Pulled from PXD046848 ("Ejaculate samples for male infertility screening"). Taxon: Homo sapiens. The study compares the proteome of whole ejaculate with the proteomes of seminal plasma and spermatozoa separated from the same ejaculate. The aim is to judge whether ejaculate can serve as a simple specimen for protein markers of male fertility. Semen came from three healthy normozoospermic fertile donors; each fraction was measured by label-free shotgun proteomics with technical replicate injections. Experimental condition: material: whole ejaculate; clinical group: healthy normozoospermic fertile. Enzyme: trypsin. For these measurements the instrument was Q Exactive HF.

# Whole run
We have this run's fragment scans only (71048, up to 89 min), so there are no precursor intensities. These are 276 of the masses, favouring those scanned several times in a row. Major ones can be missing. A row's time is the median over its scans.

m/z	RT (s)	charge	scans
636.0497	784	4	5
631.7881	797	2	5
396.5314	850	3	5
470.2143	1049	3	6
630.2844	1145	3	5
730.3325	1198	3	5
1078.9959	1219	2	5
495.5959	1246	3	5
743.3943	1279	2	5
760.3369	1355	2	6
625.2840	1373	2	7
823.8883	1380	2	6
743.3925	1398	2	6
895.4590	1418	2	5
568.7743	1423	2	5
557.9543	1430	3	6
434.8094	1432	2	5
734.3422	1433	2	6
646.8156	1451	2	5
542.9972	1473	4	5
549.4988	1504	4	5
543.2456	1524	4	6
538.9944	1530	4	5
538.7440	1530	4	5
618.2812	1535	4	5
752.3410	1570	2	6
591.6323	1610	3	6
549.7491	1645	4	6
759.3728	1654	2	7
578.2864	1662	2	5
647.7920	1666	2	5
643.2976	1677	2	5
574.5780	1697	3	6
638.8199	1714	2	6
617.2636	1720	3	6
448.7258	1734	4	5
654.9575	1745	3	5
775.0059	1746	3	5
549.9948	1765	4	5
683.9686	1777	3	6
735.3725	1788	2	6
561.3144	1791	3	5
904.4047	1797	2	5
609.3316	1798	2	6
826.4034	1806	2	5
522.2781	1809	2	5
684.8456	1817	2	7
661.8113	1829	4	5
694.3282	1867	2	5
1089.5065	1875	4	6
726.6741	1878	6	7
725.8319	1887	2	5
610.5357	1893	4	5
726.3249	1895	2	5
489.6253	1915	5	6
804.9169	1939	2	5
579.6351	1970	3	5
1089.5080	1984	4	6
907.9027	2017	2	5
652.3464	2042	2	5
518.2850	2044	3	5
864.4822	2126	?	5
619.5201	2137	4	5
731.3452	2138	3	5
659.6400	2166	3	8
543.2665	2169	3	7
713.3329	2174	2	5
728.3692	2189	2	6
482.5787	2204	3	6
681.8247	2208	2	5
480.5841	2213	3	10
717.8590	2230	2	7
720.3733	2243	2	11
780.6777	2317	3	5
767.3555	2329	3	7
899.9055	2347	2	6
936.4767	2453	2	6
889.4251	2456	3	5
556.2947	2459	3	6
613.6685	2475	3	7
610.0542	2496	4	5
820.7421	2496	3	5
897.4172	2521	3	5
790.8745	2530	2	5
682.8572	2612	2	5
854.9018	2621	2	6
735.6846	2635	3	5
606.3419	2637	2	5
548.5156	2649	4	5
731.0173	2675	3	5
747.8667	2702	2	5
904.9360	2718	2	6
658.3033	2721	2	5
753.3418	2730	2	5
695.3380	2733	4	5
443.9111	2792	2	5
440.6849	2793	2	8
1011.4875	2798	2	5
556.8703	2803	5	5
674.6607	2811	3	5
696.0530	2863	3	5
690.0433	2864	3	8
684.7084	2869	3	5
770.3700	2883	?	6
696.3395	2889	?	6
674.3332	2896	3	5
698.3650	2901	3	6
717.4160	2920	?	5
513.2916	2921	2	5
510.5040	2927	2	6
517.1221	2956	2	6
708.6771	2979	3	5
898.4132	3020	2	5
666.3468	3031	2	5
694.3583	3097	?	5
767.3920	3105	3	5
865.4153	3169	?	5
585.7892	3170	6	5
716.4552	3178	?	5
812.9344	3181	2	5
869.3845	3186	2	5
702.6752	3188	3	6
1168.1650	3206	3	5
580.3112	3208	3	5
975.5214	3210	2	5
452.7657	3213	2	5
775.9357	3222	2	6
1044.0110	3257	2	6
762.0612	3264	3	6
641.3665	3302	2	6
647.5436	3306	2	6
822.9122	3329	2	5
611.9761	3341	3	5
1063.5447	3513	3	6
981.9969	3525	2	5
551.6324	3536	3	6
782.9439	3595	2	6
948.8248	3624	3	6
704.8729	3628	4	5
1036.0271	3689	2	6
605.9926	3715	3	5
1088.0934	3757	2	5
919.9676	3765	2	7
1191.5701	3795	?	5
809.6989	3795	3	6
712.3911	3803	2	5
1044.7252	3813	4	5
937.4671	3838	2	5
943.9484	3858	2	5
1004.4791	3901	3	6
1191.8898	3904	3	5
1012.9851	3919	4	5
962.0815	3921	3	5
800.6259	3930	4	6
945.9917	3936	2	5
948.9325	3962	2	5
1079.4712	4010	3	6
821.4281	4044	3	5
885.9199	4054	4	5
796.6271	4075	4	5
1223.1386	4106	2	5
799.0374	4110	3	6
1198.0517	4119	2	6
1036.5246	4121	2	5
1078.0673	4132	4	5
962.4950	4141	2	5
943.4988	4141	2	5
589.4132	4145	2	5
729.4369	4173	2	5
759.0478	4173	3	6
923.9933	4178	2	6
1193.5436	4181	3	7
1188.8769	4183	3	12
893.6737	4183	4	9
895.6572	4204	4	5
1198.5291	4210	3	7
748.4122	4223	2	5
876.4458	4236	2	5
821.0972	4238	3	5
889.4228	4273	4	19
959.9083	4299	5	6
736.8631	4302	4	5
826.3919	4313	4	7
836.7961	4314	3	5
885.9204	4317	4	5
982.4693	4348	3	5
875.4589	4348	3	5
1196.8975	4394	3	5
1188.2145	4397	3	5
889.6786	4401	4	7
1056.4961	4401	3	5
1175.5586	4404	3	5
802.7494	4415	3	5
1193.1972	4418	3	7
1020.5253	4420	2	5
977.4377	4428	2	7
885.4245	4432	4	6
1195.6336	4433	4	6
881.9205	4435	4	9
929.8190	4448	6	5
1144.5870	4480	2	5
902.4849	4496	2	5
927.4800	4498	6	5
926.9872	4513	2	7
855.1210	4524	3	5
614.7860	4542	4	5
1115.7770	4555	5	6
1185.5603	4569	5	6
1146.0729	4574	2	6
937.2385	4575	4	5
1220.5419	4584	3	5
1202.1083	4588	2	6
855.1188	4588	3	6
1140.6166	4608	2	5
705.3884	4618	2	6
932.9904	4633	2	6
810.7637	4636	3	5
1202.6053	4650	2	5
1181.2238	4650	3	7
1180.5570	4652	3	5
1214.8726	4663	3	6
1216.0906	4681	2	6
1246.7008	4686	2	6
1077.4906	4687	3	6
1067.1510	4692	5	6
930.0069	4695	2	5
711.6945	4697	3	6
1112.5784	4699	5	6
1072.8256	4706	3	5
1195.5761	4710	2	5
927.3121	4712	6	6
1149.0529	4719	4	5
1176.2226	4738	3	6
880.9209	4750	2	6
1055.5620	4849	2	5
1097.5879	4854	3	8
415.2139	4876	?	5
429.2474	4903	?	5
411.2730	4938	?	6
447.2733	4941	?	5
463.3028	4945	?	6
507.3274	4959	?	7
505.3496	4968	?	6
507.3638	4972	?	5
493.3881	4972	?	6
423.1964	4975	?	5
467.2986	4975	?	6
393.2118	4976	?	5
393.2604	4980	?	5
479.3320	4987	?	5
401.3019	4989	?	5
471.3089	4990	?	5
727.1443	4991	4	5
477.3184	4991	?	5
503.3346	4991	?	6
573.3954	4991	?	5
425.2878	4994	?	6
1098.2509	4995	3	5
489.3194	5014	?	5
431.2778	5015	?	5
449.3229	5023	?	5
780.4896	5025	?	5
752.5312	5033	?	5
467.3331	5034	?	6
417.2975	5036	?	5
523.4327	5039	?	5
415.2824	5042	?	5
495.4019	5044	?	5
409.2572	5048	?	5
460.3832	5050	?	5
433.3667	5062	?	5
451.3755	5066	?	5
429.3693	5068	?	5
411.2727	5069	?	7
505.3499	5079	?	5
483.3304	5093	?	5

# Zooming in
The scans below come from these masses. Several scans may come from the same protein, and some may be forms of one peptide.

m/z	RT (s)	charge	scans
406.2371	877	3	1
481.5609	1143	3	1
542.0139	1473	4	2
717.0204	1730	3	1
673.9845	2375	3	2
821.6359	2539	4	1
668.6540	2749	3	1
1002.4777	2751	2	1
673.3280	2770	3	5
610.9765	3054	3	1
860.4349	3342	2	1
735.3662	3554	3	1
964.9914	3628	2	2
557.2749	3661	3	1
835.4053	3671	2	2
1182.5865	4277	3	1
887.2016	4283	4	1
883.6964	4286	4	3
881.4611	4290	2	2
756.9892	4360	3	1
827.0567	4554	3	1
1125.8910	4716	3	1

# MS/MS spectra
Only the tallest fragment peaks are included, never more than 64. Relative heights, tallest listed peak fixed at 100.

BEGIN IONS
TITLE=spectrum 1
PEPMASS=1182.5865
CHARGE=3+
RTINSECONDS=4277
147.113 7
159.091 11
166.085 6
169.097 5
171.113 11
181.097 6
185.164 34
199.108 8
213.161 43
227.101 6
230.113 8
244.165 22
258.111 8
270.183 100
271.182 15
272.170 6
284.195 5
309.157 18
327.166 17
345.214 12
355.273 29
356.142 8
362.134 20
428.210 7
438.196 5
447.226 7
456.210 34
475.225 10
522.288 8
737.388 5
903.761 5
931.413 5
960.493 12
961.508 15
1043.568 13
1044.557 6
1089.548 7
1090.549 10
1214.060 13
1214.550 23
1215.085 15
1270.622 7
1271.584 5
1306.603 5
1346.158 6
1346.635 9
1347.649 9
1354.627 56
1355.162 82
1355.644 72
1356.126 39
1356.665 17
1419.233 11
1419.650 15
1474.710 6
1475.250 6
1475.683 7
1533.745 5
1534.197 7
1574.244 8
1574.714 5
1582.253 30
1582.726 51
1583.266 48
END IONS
Rank 1: VLGLPTQEPALGTTC(+71.04)YASGWGSIEPEEFLRPR
P(correct): 30%
From: Kallikrein-2 (KLK2, P20151), if the peptide is right
Explained peaks: b3+ 270.183, b2+ 213.161, int PTQE 456.210, a2+ 185.164, y28++ 1582.253, int PTQ-H2O 309.157, int PTQ 327.166, y4++ 271.182, y8+ 1043.568, immonium W 159.091, y8++ 522.288, y22++ 1270.622, y2+ 272.170, y26-NH3++ 1474.710, y24-NH3++ 1346.158, y27++ 1533.745

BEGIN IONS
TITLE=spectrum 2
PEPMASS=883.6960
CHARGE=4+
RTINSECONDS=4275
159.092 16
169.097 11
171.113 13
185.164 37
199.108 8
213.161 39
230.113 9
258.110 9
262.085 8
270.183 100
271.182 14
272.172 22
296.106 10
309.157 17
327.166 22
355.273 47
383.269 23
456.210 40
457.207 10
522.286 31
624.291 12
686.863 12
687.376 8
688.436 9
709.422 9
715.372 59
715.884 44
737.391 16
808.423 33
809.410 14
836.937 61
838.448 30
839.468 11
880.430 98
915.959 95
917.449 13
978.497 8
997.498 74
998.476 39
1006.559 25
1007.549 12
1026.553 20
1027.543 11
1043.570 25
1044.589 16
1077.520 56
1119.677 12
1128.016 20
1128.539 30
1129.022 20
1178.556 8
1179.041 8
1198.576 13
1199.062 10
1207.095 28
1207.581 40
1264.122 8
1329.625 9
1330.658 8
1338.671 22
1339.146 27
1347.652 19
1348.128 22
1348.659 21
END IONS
Rank 1: VLGLPTQEPALGTTC(+57.02)YASGWGSIEPEEFLRPR
P(correct): 99%
From: Kallikrein-2 (KLK2, P20151)
Explained peaks: b3+ 270.183, y15++ 880.430, y16++ 915.959, y17++ 997.498, y14++ 836.937, y12++ 715.372, y18++ 1077.520, a4+ 355.273, int PTQE 456.210, b2+ 213.161, a2+ 185.164, y13++ 808.423, y8++ 522.286, y24-NH3++ 1339.146, b10+ 1006.559, y8+ 1043.570, b4+ 383.269, int PTQ 327.166, y2+ 272.172, y24-H2O++ 1338.671, y8-NH3+ 1026.553, y19++ 1128.016, y24++ 1347.652, int PTQ-H2O 309.157, immonium W 159.092, y4++ 271.182, int LG 171.113, y11++ 686.863, int PA 169.097, int QE 258.110, int TQ 230.113, b7+ 709.422, y5+ 688.436, int TC(+57.02) 262.085, y20++ 1178.556, int PT 199.108

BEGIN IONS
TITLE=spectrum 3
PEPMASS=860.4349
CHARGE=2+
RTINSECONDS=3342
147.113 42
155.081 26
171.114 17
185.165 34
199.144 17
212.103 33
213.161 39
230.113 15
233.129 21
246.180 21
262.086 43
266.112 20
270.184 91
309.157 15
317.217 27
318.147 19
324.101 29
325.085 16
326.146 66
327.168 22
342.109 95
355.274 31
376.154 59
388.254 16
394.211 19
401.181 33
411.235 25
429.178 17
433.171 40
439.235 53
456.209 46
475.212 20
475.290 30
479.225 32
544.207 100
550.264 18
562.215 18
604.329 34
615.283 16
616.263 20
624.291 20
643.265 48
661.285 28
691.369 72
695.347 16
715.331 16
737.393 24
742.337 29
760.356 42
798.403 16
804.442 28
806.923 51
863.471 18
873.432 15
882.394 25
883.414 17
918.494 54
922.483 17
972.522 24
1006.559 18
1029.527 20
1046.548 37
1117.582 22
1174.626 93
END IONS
Compared with scan 2, this peptide measures about 1811.90 Da lighter. The peaks in common include scan 2's b2+, b3+ and b10+.
Rank 1: VLGLPTQEPALGTTC(+57.02)Y
P(correct): 65%
From: Kallikrein-2 (KLK2, P20151), if the peptide is right
Explained peaks: y4+ 544.207, y2+ 342.109, b3+ 270.184, b9-NH3+ 918.494, int PTQE 456.209, b2+ 213.161, a2+ 185.165, y2-H2O+ 324.101, y8+ 882.394, int PTQ 327.168, b10+ 1006.559, int PTQ-H2O 309.157

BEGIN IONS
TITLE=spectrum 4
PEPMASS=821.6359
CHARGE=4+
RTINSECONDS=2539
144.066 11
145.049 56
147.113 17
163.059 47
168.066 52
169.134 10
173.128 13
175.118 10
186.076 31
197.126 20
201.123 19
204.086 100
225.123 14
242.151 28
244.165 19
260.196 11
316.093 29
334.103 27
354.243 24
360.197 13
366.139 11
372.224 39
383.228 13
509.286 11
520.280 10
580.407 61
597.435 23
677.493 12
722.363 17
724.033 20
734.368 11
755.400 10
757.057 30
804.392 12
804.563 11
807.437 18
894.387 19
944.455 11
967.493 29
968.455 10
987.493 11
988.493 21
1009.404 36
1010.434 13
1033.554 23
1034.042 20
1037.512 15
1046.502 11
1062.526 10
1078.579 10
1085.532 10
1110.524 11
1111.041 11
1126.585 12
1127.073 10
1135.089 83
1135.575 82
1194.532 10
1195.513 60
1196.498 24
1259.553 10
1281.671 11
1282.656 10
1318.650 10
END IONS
Rank 1: VPVSHSFPHPLYN(+1216.42)MSLLK isolated at M+1
P(correct): 90%
From: Kallikrein-2 (KLK2, P20151)
Explained peaks: HexNAc oxonium 204.086, Y1++ 1135.089, HexNAc-2H2O oxonium 168.066, HexNAc-H2O oxonium 186.076, Y1+++ 757.057, Y0++ 1033.554, b9+ 988.493, b2+ 197.126, y1+ 147.113, b4+ 383.228, y2+ 260.196, HexHexNAc oxonium 366.139, HexNAc fragment oxonium 144.066, a2+ 169.134, y9+ 1078.579, b10+ 1085.532, b5+ 520.280

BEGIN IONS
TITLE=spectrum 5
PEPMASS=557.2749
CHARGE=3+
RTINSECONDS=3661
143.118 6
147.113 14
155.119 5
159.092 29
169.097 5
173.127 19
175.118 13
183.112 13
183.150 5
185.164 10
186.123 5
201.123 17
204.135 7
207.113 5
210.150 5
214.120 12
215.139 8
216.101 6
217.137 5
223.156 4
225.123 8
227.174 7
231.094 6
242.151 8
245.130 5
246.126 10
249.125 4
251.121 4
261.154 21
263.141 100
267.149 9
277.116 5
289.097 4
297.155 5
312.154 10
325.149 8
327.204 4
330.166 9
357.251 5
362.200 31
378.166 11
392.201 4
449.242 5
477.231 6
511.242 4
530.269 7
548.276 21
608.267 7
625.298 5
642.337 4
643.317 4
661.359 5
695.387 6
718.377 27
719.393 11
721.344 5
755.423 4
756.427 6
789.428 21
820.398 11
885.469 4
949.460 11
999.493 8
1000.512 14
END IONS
Rank 1: VTEFMLC(+57.02)AGLWTGGK
P(correct): 99%
From: Kallikrein-2 (KLK2, P20151)
Explained peaks: y4+ 362.200, immonium W 159.092, y7+ 718.377, y5+ 548.276, y3+ 261.154, y8+ 789.428, a2+ 173.127, b2+ 201.123, y1+ 147.113, b2-H2O+ 183.112, y9+ 949.460, int TEF 378.166, b3-H2O+ 312.154, b3+ 330.166, int AGL 242.151, y2+ 204.135, y5-H2O+ 530.269, b5+ 608.267, int TE 231.094, b4+ 477.231, int ML-CO 217.137, y2-H2O+ 186.123, int ML 245.130, b6+ 721.344, y6+ 661.359, int EF 277.116, int C(+57.02)AG 289.097, int FML 392.201

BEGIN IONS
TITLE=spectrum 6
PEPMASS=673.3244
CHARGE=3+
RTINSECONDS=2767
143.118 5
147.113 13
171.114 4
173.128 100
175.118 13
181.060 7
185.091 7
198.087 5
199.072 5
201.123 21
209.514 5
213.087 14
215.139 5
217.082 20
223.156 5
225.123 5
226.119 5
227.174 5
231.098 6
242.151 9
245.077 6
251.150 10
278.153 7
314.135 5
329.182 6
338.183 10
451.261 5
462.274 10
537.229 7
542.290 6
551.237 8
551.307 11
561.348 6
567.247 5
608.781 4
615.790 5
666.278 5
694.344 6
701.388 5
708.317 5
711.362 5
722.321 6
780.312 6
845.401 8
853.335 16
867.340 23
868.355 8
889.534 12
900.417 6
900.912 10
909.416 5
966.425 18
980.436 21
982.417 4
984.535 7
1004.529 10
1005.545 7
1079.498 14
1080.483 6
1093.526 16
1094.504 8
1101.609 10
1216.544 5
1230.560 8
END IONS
Rank 1: SLQC(+57.02)VSLHLLSNDMC(+71.04)AR
P(correct): 70%
From: Kallikrein-2 (KLK2, P20151), if the peptide is right
Explained peaks: a2+ 173.128, y7+ 867.340, y8+ 980.436, b2+ 201.123, y9+ 1093.526, y1+ 175.118, y15-NH3++ 900.912, int SLH 338.183, int LH 251.150, int LQ 242.151, y14++ 845.401, y10+ 1230.560, y4+ 551.237, y15-H2O++ 900.417, b3+ 329.182, y6+ 780.312, y15++ 909.416, int LH-CO 223.156, y10++ 615.790, y5+ 666.278, int LL 227.174

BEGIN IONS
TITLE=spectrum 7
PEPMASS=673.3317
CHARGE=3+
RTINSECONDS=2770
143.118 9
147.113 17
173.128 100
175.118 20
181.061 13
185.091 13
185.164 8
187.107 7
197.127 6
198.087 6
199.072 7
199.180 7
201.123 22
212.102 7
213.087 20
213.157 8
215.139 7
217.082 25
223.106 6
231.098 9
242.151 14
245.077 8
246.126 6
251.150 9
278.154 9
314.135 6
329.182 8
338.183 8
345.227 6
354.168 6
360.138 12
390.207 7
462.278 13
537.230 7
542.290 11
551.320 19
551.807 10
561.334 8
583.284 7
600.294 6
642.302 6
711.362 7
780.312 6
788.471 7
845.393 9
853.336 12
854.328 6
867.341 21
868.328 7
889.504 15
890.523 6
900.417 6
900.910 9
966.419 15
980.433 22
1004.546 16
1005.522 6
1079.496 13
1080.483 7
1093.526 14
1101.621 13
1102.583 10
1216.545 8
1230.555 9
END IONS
Rank 1: no peptide assigned

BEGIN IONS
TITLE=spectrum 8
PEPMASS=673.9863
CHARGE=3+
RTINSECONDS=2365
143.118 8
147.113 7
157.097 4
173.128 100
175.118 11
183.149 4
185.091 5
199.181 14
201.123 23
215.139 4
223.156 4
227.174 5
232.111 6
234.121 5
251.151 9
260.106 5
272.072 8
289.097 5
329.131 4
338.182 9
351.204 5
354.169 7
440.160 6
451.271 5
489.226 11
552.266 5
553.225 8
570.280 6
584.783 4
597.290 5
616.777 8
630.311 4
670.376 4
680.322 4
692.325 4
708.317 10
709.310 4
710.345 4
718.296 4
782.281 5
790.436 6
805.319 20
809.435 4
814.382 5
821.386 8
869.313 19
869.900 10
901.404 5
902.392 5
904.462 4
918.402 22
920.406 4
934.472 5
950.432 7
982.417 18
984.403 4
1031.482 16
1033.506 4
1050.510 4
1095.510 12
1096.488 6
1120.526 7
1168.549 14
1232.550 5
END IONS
Rank 1: SLQC(+57.02)VSLHLLSNDM(+15.99)C(+57.02)AR
P(correct): 99%
From: Kallikrein-2 (KLK2, P20151)
Explained peaks: a2+ 173.128, b2+ 201.123, y8-CH4SO+ 918.402, y7-CH4SO+ 805.319, y7+ 869.313, y8+ 982.417, y10-CH4SO+ 1168.549, int LL-CO 199.181, y9+ 1095.510, y4-CH4SO+ 489.226, y1+ 175.118, y12-NH3++ 708.317, int LH 251.151, int SLH 338.182, y4+ 553.225, y10++ 616.777, b5-H2O+ 570.280, int C(+57.02)V-CO 232.111, int QC(+57.02) 289.097, y10+ 1232.550, y6+ 782.281, int LL 227.174, y15-H2O++ 901.404, int C(+57.02)V 260.106, int LH-CO 223.156, y6-CH4SO+ 718.296

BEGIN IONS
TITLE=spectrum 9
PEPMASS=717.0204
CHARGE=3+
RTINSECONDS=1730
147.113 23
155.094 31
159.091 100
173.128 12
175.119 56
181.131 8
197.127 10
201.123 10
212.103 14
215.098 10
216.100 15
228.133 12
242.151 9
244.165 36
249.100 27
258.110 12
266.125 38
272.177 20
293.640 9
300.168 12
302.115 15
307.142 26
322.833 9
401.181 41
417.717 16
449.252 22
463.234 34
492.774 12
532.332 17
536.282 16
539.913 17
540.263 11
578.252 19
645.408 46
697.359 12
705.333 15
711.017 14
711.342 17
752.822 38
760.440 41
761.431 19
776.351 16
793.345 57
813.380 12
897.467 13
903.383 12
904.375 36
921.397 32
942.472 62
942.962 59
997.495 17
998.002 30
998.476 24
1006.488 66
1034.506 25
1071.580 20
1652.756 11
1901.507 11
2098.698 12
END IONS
Rank 1: HQSLRPDEDSSHDLMLLR
P(correct): 99%
From: Kallikrein-2 (KLK2, P20151)
Explained peaks: y17++ 1006.488, y16++ 942.472, y1+ 175.119, y5+ 645.408, y6+ 760.440, b13++ 752.822, b2+ 266.125, y17-NH3++ 998.002, b2-NH3+ 249.100, y7++ 449.252, y9+ 1071.580, y17-H2O++ 997.495, y4+ 532.332, parent-NH3+++ 711.342, y9++ 536.282, b7++ 417.717, parent-H2O+++ 711.017, y8++ 492.774

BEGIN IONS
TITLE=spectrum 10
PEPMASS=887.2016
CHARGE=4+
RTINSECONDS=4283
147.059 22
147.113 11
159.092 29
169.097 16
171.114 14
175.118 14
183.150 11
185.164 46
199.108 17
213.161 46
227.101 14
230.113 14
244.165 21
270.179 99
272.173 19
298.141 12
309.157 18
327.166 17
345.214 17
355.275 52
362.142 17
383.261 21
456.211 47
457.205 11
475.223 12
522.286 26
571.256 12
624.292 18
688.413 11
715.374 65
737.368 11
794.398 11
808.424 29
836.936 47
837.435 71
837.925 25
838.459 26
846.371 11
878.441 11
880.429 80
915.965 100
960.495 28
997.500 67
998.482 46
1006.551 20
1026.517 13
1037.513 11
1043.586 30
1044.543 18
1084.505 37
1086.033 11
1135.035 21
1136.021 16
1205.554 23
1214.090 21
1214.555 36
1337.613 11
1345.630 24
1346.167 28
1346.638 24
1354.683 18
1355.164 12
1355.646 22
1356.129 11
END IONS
Relative to scan 2, this peptide measures about 14.02 Da heavier. Shared peaks include that scan's y2+, y8++, y12++, y13++, y14++, y15++, y16++ and y17++. Shifted by that mass, divided by the ion's charge: scan 2's y19++ to 1135.035, y24++ to 1354.683.
Rank 1: VLGLPTQEPALGTTC(+71.04)YASGWGSIEPEEFLRPR
P(correct): 90%
From: Kallikrein-2 (KLK2, P20151)
Explained peaks: y16++ 915.965, b3+ 270.179, y15++ 880.429, y14++ isotope 837.435, y17++ 997.500, y12++ 715.374, y14++ 836.936, int PTQE 456.211, a2+ 185.164, b2+ 213.161, y18++ 1084.505, y13++ 808.424, immonium W 159.092, y24-NH3++ 1346.167, b8+ 838.459, y8++ 522.286, y24-H2O++ 1345.630, y21-NH3++ 1205.554, b4+ 383.261, y21++ 1214.090, y19++ 1135.035, b10+ 1006.551, y2+ 272.173, y24++ 1354.683, int PTQ-H2O 309.157, int PTQ 327.166, int PT 199.108, int PA 169.097, y1+ 175.118, int LG 171.114, int TQ 230.113, int EP 227.101, y8-NH3+ 1026.517, int EPA 298.141, y5+ 688.413

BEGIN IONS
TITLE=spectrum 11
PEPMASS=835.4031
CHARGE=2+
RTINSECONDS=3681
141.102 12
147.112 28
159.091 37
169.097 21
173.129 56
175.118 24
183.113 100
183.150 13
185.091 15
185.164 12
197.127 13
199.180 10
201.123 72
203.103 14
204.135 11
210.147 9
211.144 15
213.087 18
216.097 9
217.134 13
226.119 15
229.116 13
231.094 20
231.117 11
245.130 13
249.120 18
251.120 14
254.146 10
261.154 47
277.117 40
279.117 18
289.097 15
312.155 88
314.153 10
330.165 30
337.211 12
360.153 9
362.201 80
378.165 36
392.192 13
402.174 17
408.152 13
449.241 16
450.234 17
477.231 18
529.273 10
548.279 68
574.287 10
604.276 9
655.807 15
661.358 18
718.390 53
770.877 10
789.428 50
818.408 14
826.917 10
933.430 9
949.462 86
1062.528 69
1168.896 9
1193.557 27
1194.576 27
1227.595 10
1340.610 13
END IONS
Same neutral mass as scan 5, at another charge and at about the same time. Recurring here: scan 5's y2+, y3+, y4+, y5+, y6+, y7+, y8+ and y9+.
Rank 1: VTEFMLC(+57.02)AGLWTGGK
P(correct): 99%
From: Kallikrein-2 (KLK2, P20151)
Explained peaks: b2-H2O+ 183.113, b3-H2O+ 312.155, y9+ 949.462, y4+ 362.201, b2+ 201.123, y10+ 1062.528, y5+ 548.279, a2+ 173.129, y7+ 718.390, y8+ 789.428, y3+ 261.154, int EF 277.117, immonium W 159.091, int TEF 378.165, b3+ 330.165, y1+ 147.112, y11+ 1193.557, y6+ 661.358, int EF-CO 249.120, b4+ 477.231, int FM 279.117, int WTGG 402.174, a4+ 449.241, int C(+57.02)AG 289.097, int FM-CO 251.120, int ML-CO 217.134, int ML 245.130, y2+ 204.135, int TGG 216.097, int TEF-H2O 360.153

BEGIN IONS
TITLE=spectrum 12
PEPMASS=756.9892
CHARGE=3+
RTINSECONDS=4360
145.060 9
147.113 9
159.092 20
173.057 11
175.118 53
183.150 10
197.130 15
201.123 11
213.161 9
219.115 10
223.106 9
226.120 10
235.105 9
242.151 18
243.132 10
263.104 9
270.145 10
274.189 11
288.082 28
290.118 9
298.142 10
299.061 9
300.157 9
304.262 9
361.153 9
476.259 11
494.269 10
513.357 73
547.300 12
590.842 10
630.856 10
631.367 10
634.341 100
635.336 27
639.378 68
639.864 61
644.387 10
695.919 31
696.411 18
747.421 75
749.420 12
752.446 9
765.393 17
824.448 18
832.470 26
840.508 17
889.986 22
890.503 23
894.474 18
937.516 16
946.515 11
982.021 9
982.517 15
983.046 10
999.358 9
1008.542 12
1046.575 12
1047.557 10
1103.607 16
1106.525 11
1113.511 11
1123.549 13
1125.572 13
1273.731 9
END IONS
Rank 1: YSDESGNMDFDNFISC(+57.02)LVR
P(correct): 90%
From: Calpain small subunit 1 (CAPNS1, P04632)
Explained peaks: y5+ 634.341, y6+ 747.421, y1+ 175.118, y7+ 894.474, y9+ 1123.549, y8+ 1008.542, y4+ 547.300, y2+ 274.189, y9-NH3+ 1106.525, a2+ 223.106, int ISC(+57.02) 361.153

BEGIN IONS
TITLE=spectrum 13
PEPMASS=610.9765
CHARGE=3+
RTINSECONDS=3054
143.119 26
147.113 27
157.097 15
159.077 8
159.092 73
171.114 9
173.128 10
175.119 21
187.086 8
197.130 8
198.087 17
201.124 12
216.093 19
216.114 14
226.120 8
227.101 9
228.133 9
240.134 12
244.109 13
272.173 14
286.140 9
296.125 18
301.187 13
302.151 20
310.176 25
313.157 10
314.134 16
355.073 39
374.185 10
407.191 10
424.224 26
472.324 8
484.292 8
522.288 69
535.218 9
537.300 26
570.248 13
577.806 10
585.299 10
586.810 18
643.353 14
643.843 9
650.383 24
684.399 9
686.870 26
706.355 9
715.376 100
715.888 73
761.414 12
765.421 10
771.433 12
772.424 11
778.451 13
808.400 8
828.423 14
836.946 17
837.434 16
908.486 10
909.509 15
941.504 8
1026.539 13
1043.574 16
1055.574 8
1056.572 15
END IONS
Relative to scan 2, the neutral mass is about 1700.85 Da lighter. Recurring here: that scan's y2+, y8+, y8++, y11++ and y12++.
Rank 1: ASGWGSIEPEEFLRPR
P(correct): 99%
From: Kallikrein-2 (KLK2, P20151)
Explained peaks: y12++ 715.376, immonium W 159.092, y8++ 522.288, y11++ 686.870, y1+ 175.119, y9++ 586.810, b3-H2O+ 198.087, y8+ 1043.574, y2+ 272.173, y10++ 643.353, y14-NH3++ 828.423, y8-NH3+ 1026.539, y9-H2O++ 577.806, b2+ 159.077

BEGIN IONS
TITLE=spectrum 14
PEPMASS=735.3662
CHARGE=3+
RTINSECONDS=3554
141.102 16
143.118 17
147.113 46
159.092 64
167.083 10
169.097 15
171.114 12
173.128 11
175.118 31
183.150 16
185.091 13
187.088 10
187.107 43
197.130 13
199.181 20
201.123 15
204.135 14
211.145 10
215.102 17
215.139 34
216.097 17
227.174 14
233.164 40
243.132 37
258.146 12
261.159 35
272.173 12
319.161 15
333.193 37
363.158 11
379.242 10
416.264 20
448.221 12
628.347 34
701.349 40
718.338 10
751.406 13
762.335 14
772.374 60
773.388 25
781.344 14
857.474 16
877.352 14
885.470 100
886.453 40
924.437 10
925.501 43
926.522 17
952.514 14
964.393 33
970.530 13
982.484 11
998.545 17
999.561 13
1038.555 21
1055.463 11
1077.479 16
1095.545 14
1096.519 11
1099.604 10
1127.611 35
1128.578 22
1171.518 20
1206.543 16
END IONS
Rank 1: RGLC(+57.02)VDALIELSDENADWK
P(correct): 99%
From: Follistatin-related protein 1 (FSTL1, Q12841)
Explained peaks: b8+ 885.470, immonium W 159.092, b7+ 772.374, y1+ 147.113, b6+ 701.349, y2+ 333.193, y8+ 964.393, y3-NH3++ 216.097, b9+ 998.545, y9+ 1077.479, y10+ 1206.543, y6+ 762.335, y7+ 877.352, y3+ 448.221

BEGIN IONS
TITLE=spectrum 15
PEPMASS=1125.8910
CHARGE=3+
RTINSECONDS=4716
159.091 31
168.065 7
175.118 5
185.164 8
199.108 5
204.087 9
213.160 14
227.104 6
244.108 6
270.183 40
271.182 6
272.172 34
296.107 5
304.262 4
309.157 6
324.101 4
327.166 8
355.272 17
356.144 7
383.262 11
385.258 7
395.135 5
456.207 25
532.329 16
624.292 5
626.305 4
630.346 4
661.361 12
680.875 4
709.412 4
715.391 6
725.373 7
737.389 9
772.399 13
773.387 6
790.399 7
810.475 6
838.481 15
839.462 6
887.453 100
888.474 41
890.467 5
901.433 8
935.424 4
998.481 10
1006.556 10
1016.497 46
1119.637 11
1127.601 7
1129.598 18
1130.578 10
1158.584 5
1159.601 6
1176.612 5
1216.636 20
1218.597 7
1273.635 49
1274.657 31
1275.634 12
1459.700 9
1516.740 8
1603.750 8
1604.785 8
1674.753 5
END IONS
Against scan 2, the neutral mass is about 156.10 Da lighter. The peaks in common include that scan's b2+, b3+, b4+, b7+ and b10+. Moved by the same mass: scan 2's y5+ to 532.329 (y4+ here), y8+ to 887.453 (y7+ here).
Rank 1: VLGLPTQEPALGTTC(+57.02)YASGWGSIEPEEFLRP
P(correct): 99%
From: Kallikrein-2 (KLK2, P20151)
Explained peaks: y7+ 887.453, y11+ 1273.635, y8+ 1016.497, b3+ 270.183, y2+ 272.172, immonium W 159.091, int PTQE 456.207, y10+ 1216.636, y9+ 1129.598, a4+ 355.272, y4+ 532.329, b8+ 838.481, b2+ 213.160, y6-H2O+ 772.399, y5+ 661.361, b11+ 1119.637, b4+ 383.262, b10+ 1006.556, y8-H2O+ 998.481, y12+ 1459.700, y13+ 1516.740, int PTQ 327.166, a2+ 185.164, y14+ 1603.750, y3+ 385.258, y6+ 790.399, int EPE 356.144, int EP 227.104, a8+ 810.475, int GW 244.108, int PTQ-H2O 309.157, y6-NH3+ 773.387, int C(+57.02)Y-CO 296.107, int PT 199.108, int C(+57.02)YA 395.135, b7+ 709.412, int C(+57.02)Y 324.101

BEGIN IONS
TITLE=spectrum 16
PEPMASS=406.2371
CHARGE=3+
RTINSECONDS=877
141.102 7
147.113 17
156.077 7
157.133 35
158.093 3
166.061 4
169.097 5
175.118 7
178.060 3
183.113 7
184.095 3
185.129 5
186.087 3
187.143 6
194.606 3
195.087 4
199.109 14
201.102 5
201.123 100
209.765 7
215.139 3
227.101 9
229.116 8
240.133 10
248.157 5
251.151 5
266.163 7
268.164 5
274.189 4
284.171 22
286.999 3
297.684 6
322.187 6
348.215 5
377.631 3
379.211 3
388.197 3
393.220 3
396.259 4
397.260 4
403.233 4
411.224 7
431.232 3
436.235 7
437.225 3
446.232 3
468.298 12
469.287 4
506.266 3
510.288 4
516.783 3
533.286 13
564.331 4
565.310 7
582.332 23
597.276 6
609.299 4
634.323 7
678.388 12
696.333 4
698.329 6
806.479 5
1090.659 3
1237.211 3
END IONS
Rank 1: ALPEKPAVYTK
P(correct): 99%
From: Kallikrein-2 (KLK2, P20151)
Explained peaks: a2+ 157.133, y1+ 147.113, y6+ 678.388, b4+ 411.224, b2+ 185.129, b8+ 806.479, y2+ 248.157, y4+ 510.288, y10-H2O++ 564.331, b4-H2O+ 393.220, y9++ 516.783

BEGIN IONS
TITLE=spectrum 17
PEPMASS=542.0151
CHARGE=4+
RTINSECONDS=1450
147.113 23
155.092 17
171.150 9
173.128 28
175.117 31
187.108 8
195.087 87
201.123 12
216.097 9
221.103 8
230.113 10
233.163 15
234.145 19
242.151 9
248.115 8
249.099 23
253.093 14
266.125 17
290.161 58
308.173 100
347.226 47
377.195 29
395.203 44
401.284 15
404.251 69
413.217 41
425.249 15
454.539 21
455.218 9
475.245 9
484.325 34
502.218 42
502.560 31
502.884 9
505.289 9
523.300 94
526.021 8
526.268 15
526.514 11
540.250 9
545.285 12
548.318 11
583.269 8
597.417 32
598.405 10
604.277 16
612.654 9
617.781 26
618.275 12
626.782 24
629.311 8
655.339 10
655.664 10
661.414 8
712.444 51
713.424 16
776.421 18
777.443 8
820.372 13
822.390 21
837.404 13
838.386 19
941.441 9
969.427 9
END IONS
Against scan 9, the neutral mass is about 15.99 Da heavier. Shared peaks include that scan's b2+ and y1+. Moved by the same mass: that scan's y4+ to 548.318, y5+ to 661.414, y6+ to 776.421.
Rank 1: HQSLRPDEDSSHDLM(+15.99)LLR
P(correct): 90%
From: Kallikrein-2 (KLK2, P20151)
Explained peaks: b13+++ 502.218, y4-CH4SO+ 484.325, y1+ 175.117, b11-H2O++ 617.781, b11++ 626.782, b2-NH3+ 249.099, y6+ 776.421, b2+ 266.125, y3+ 401.284, b11-NH3++ 618.275, y4+ 548.318, y16-H2O++ 941.441, y5+ 661.414, b10++ 583.269, b2-H2O+ 248.115

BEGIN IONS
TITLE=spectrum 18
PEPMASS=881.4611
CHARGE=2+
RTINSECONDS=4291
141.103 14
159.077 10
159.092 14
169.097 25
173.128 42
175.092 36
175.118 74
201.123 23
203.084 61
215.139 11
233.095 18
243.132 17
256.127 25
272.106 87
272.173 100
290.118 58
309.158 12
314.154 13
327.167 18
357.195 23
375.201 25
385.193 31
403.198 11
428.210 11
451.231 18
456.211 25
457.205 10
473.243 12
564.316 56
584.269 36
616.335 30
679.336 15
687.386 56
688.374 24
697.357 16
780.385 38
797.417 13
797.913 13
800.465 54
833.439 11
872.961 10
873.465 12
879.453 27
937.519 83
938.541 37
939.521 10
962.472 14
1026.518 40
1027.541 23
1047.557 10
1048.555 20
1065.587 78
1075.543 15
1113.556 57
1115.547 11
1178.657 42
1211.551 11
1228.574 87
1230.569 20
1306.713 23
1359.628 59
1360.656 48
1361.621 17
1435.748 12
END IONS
Rank 1: PASAEQIQHLAGAIAER
P(correct): 99%
From: Laminin subunit beta-2 (LAMB2, P55268)
Explained peaks: y9+ 937.519, y10+ 1065.587, y1+ 175.118, y7+ 687.386, y8+ 800.465, y11+ 1178.657, b6+ 584.269, y6+ 616.335, b5+ 456.211, b2+ 169.097, b3+ 256.127, y3+ 375.201, y12+ 1306.713, y3-H2O+ 357.195, y10-NH3+ 1048.555, b4+ 327.167, b7+ 697.357, b10+ 1075.543, b7-H2O+ 679.336, b9+ 962.472, a2+ 141.103, y15++ isotope 797.913, y15++ 797.417, parent-NH3++ isotope 873.465, b4-H2O+ 309.158, y13+ 1435.748, parent-NH3++ 872.961, y10-H2O+ 1047.557

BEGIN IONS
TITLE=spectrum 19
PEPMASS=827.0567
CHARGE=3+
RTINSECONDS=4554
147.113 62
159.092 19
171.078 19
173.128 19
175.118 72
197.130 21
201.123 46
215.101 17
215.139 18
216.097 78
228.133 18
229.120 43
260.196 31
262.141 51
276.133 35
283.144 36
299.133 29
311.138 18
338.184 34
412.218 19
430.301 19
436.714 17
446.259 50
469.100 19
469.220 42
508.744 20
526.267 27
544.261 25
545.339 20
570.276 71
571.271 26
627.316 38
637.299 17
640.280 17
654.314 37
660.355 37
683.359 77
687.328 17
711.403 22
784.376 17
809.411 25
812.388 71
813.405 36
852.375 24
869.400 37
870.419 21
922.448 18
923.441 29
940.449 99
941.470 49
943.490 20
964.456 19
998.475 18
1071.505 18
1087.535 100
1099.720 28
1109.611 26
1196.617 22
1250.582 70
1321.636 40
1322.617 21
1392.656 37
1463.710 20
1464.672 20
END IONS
Rank 1: TNPSNINQFAAAYFQELTMYR
P(correct): 90%
From: Calcium-binding tyrosine phosphorylation-regulated protein (CABYR, O75952)
Explained peaks: b10+ 1087.535, y7+ 940.449, b2+ 216.097, y5+ 683.359, y1+ 175.118, y4+ 570.276, y6+ 812.388, y9+ 1250.582, y3+ 469.220, y10+ 1321.636, b6+ 627.316, b13+ 1392.656, b8+ 869.400, int YF-CO 283.144, int QF 276.133, y2+ 338.184, y7-NH3+ 923.441, int NPS 299.133, y8++ 544.261, b8-NH3+ 852.375, int LT-H2O 197.130, y12+ 1463.710, int PSNI 412.218, int YF 311.138, b9-H2O+ 998.475, int NI 228.133, y7-H2O+ 922.448, int LT 215.139

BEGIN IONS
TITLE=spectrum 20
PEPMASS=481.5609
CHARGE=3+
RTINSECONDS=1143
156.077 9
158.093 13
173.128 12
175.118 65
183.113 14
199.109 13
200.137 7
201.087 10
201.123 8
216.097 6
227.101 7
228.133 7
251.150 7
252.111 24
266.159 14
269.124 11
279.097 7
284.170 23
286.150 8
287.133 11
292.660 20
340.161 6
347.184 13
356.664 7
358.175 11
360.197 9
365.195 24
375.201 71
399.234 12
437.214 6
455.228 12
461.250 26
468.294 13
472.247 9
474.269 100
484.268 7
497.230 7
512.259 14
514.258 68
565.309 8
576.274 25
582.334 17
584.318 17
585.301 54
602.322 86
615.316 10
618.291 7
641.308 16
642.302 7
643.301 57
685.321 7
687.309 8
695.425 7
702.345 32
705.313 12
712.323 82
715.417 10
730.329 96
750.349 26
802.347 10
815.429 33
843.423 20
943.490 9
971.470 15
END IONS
Rank 1: HNLFEPEDTGQR
P(correct): 99%
From: Kallikrein-2 (KLK2, P20151)
Explained peaks: y1+ 175.118, y4+ 461.250, y5+ 576.274, b2+ 252.111, b3+ 365.195, b5+ 641.308, b4+ 512.259, b3-H2O+ 347.184, y1-NH3+ 158.093, y6+ 705.313, y3+ 360.197, y6-H2O+ 687.309, y2-NH3+ 286.150, a4+ 484.268

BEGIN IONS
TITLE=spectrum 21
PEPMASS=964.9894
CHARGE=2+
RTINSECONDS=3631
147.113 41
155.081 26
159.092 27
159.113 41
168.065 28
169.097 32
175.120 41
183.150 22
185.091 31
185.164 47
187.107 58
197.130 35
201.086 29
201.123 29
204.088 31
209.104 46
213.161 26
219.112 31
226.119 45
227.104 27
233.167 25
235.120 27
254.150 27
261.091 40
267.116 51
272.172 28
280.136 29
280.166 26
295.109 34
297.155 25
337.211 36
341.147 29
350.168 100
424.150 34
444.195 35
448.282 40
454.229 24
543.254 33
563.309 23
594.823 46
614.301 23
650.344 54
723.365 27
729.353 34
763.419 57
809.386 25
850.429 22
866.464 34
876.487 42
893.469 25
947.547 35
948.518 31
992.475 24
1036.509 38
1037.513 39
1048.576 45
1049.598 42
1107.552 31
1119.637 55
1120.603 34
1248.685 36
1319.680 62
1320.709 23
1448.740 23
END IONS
Rank 1: SVYMEAEATALLSDTSLK
P(correct): 90%
From: Calcium-binding tyrosine phosphorylation-regulated protein (CABYR, O75952)
Explained peaks: b3+ 350.168, y13+ 1319.680, b2+ 187.107, y7+ 763.419, y11+ 1119.637, y6+ 650.344, y10+ 1048.576, y8+ 876.487, a2+ 159.113, y1+ 147.113, y4+ 448.282, y12+ 1248.685, y9+ 947.547, b2-H2O+ 169.097, y14+ 1448.740, y5+ 563.309

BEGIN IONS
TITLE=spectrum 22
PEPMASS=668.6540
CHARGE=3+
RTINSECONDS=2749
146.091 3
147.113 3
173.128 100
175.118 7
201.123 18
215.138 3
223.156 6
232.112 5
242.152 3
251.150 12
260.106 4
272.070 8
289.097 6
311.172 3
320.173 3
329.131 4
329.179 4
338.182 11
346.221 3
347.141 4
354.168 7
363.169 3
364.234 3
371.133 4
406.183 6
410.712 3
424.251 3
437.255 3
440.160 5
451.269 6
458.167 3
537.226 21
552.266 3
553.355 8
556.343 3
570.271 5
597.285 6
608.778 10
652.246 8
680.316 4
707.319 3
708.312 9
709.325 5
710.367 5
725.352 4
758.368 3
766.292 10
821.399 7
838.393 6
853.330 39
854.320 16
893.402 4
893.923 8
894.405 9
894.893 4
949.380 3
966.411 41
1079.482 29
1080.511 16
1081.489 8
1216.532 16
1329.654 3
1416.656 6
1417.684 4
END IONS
Relative to scan 8, this peptide measures about 16.00 Da lighter. Recurring here: scan 8's b2+ and y1+. Shifted by that mass: scan 8's y4+ to 537.226, y6+ to 766.292, y7+ to 853.330, y8+ to 966.411, y10+ to 1216.532.
Rank 1: SLQC(+57.02)VSLHLLSNDMC(+57.02)AR
P(correct): 99%
From: Kallikrein-2 (KLK2, P20151)
Explained peaks: a2+ 173.128, y8+ 966.411, y7+ 853.330, y9+ 1079.482, y4+ 537.226, b2+ 201.123, y10+ 1216.532, int LH 251.150, int SLH 338.182, y6+ 766.292, y10++ 608.778, y15-NH3++ 893.923, y5+ 652.246, y1+ 175.118, int LH-CO 223.156, y3+ 406.183, int QC(+57.02) 289.097, y14++ 838.393, y12+ 1416.656, int C(+57.02)V-CO 232.112, b5-H2O+ 570.271, b3+ 329.179, b13-H2O++ 725.352, y15-H2O++ 893.402, int C(+57.02)V 260.106, y8-NH3+ 949.380, b3-H2O+ 311.172, y13++ 758.368, int LHL 364.234, y11+ 1329.654

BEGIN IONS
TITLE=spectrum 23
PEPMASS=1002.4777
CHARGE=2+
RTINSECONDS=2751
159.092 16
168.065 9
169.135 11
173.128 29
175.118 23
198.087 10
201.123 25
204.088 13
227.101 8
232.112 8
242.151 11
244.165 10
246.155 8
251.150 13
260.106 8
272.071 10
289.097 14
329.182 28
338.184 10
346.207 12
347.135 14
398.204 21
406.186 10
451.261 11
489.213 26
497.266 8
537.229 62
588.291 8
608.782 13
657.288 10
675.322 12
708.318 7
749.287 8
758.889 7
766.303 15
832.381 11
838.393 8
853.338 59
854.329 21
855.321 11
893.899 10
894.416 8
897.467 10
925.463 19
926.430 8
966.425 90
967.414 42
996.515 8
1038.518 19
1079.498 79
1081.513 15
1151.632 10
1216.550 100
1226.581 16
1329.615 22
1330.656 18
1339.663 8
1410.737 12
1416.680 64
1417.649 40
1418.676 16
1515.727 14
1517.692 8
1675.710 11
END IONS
Same neutral mass as scan 22, at another charge and at about the same time. The peaks in common include scan 22's y6+, y7+, y8+, y9+, y10+, y10++, y12+ and y14++.
Rank 1: SLQC(+57.02)VSLHLLSNDMC(+57.02)AR
P(correct): 99%
From: Kallikrein-2 (KLK2, P20151)
Explained peaks: y10+ 1216.550, y8+ 966.425, y9+ 1079.498, y12+ 1416.680, y4+ 537.229, y7+ 853.338, a2+ 173.128, b3+ 329.182, b4+ 489.213, b2+ 201.123, y1+ 175.118, y11+ 1329.615, b8+ 925.463, y6+ 766.303, y13+ 1515.727, int QC(+57.02) 289.097, int LH 251.150, y10++ 608.782, b6+ 675.322, int LQ 242.151, b10+ 1151.632, y15-NH3++ 893.899, int SLH 338.184, y3+ 406.186, a8+ 897.467, int C(+57.02)V-CO 232.112, b5+ 588.291, y14++ 838.393, y2+ 246.155, int C(+57.02)V 260.106

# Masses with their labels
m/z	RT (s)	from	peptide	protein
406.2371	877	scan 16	ALPEKPAVYTK	KLK2
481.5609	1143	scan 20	HNLFEPEDTGQR	KLK2
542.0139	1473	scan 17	HQSLRPDEDSSHDLM(+15.99)LLR	KLK2
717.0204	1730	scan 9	HQSLRPDEDSSHDLMLLR	KLK2
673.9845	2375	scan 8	SLQC(+57.02)VSLHLLSNDM(+15.99)C(+57.02)AR	KLK2
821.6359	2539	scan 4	VPVSHSFPHPLYN(+1216.42)MSLLK isolated at M+1	KLK2
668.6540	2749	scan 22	SLQC(+57.02)VSLHLLSNDMC(+57.02)AR	KLK2
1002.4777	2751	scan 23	SLQC(+57.02)VSLHLLSNDMC(+57.02)AR	KLK2
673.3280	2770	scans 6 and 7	SLQC(+57.02)VSLHLLSNDMC(+71.04)AR (uncertain)	KLK2, if the peptide is right
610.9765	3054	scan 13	ASGWGSIEPEEFLRPR	KLK2
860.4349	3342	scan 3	VLGLPTQEPALGTTC(+57.02)Y (uncertain)	KLK2, if the peptide is right
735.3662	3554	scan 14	RGLC(+57.02)VDALIELSDENADWK	FSTL1
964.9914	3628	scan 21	SVYMEAEATALLSDTSLK	CABYR
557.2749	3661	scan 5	VTEFMLC(+57.02)AGLWTGGK	KLK2
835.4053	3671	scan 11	VTEFMLC(+57.02)AGLWTGGK	KLK2
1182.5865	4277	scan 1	VLGLPTQEPALGTTC(+71.04)YASGWGSIEPEEFLRPR (only a guess)	KLK2, if the peptide is right
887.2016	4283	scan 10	VLGLPTQEPALGTTC(+71.04)YASGWGSIEPEEFLRPR	KLK2
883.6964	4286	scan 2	VLGLPTQEPALGTTC(+57.02)YASGWGSIEPEEFLRPR	KLK2
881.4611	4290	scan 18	PASAEQIQHLAGAIAER	LAMB2
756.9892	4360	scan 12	YSDESGNMDFDNFISC(+57.02)LVR	CAPNS1
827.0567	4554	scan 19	TNPSNINQFAAAYFQELTMYR	CABYR
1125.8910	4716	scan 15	VLGLPTQEPALGTTC(+57.02)YASGWGSIEPEEFLRP	KLK2

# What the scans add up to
- Scans 2, 4, 5, 8, 9, 10, 11, 13, 15, 16, 17, 20, 22 and 23: 9 peptides of Kallikrein-2 (KLK2, P20151). These scans cover residues 78-125, 138-186, 192-206 and 235-245 of its 261 residues. Scans 1, 3 and 6 may belong here too.
- Scans 19 and 21: 2 peptides of Calcium-binding tyrosine phosphorylation-regulated protein (CABYR, O75952). These scans cover residues 28-48 and 376-393 of its 493 residues.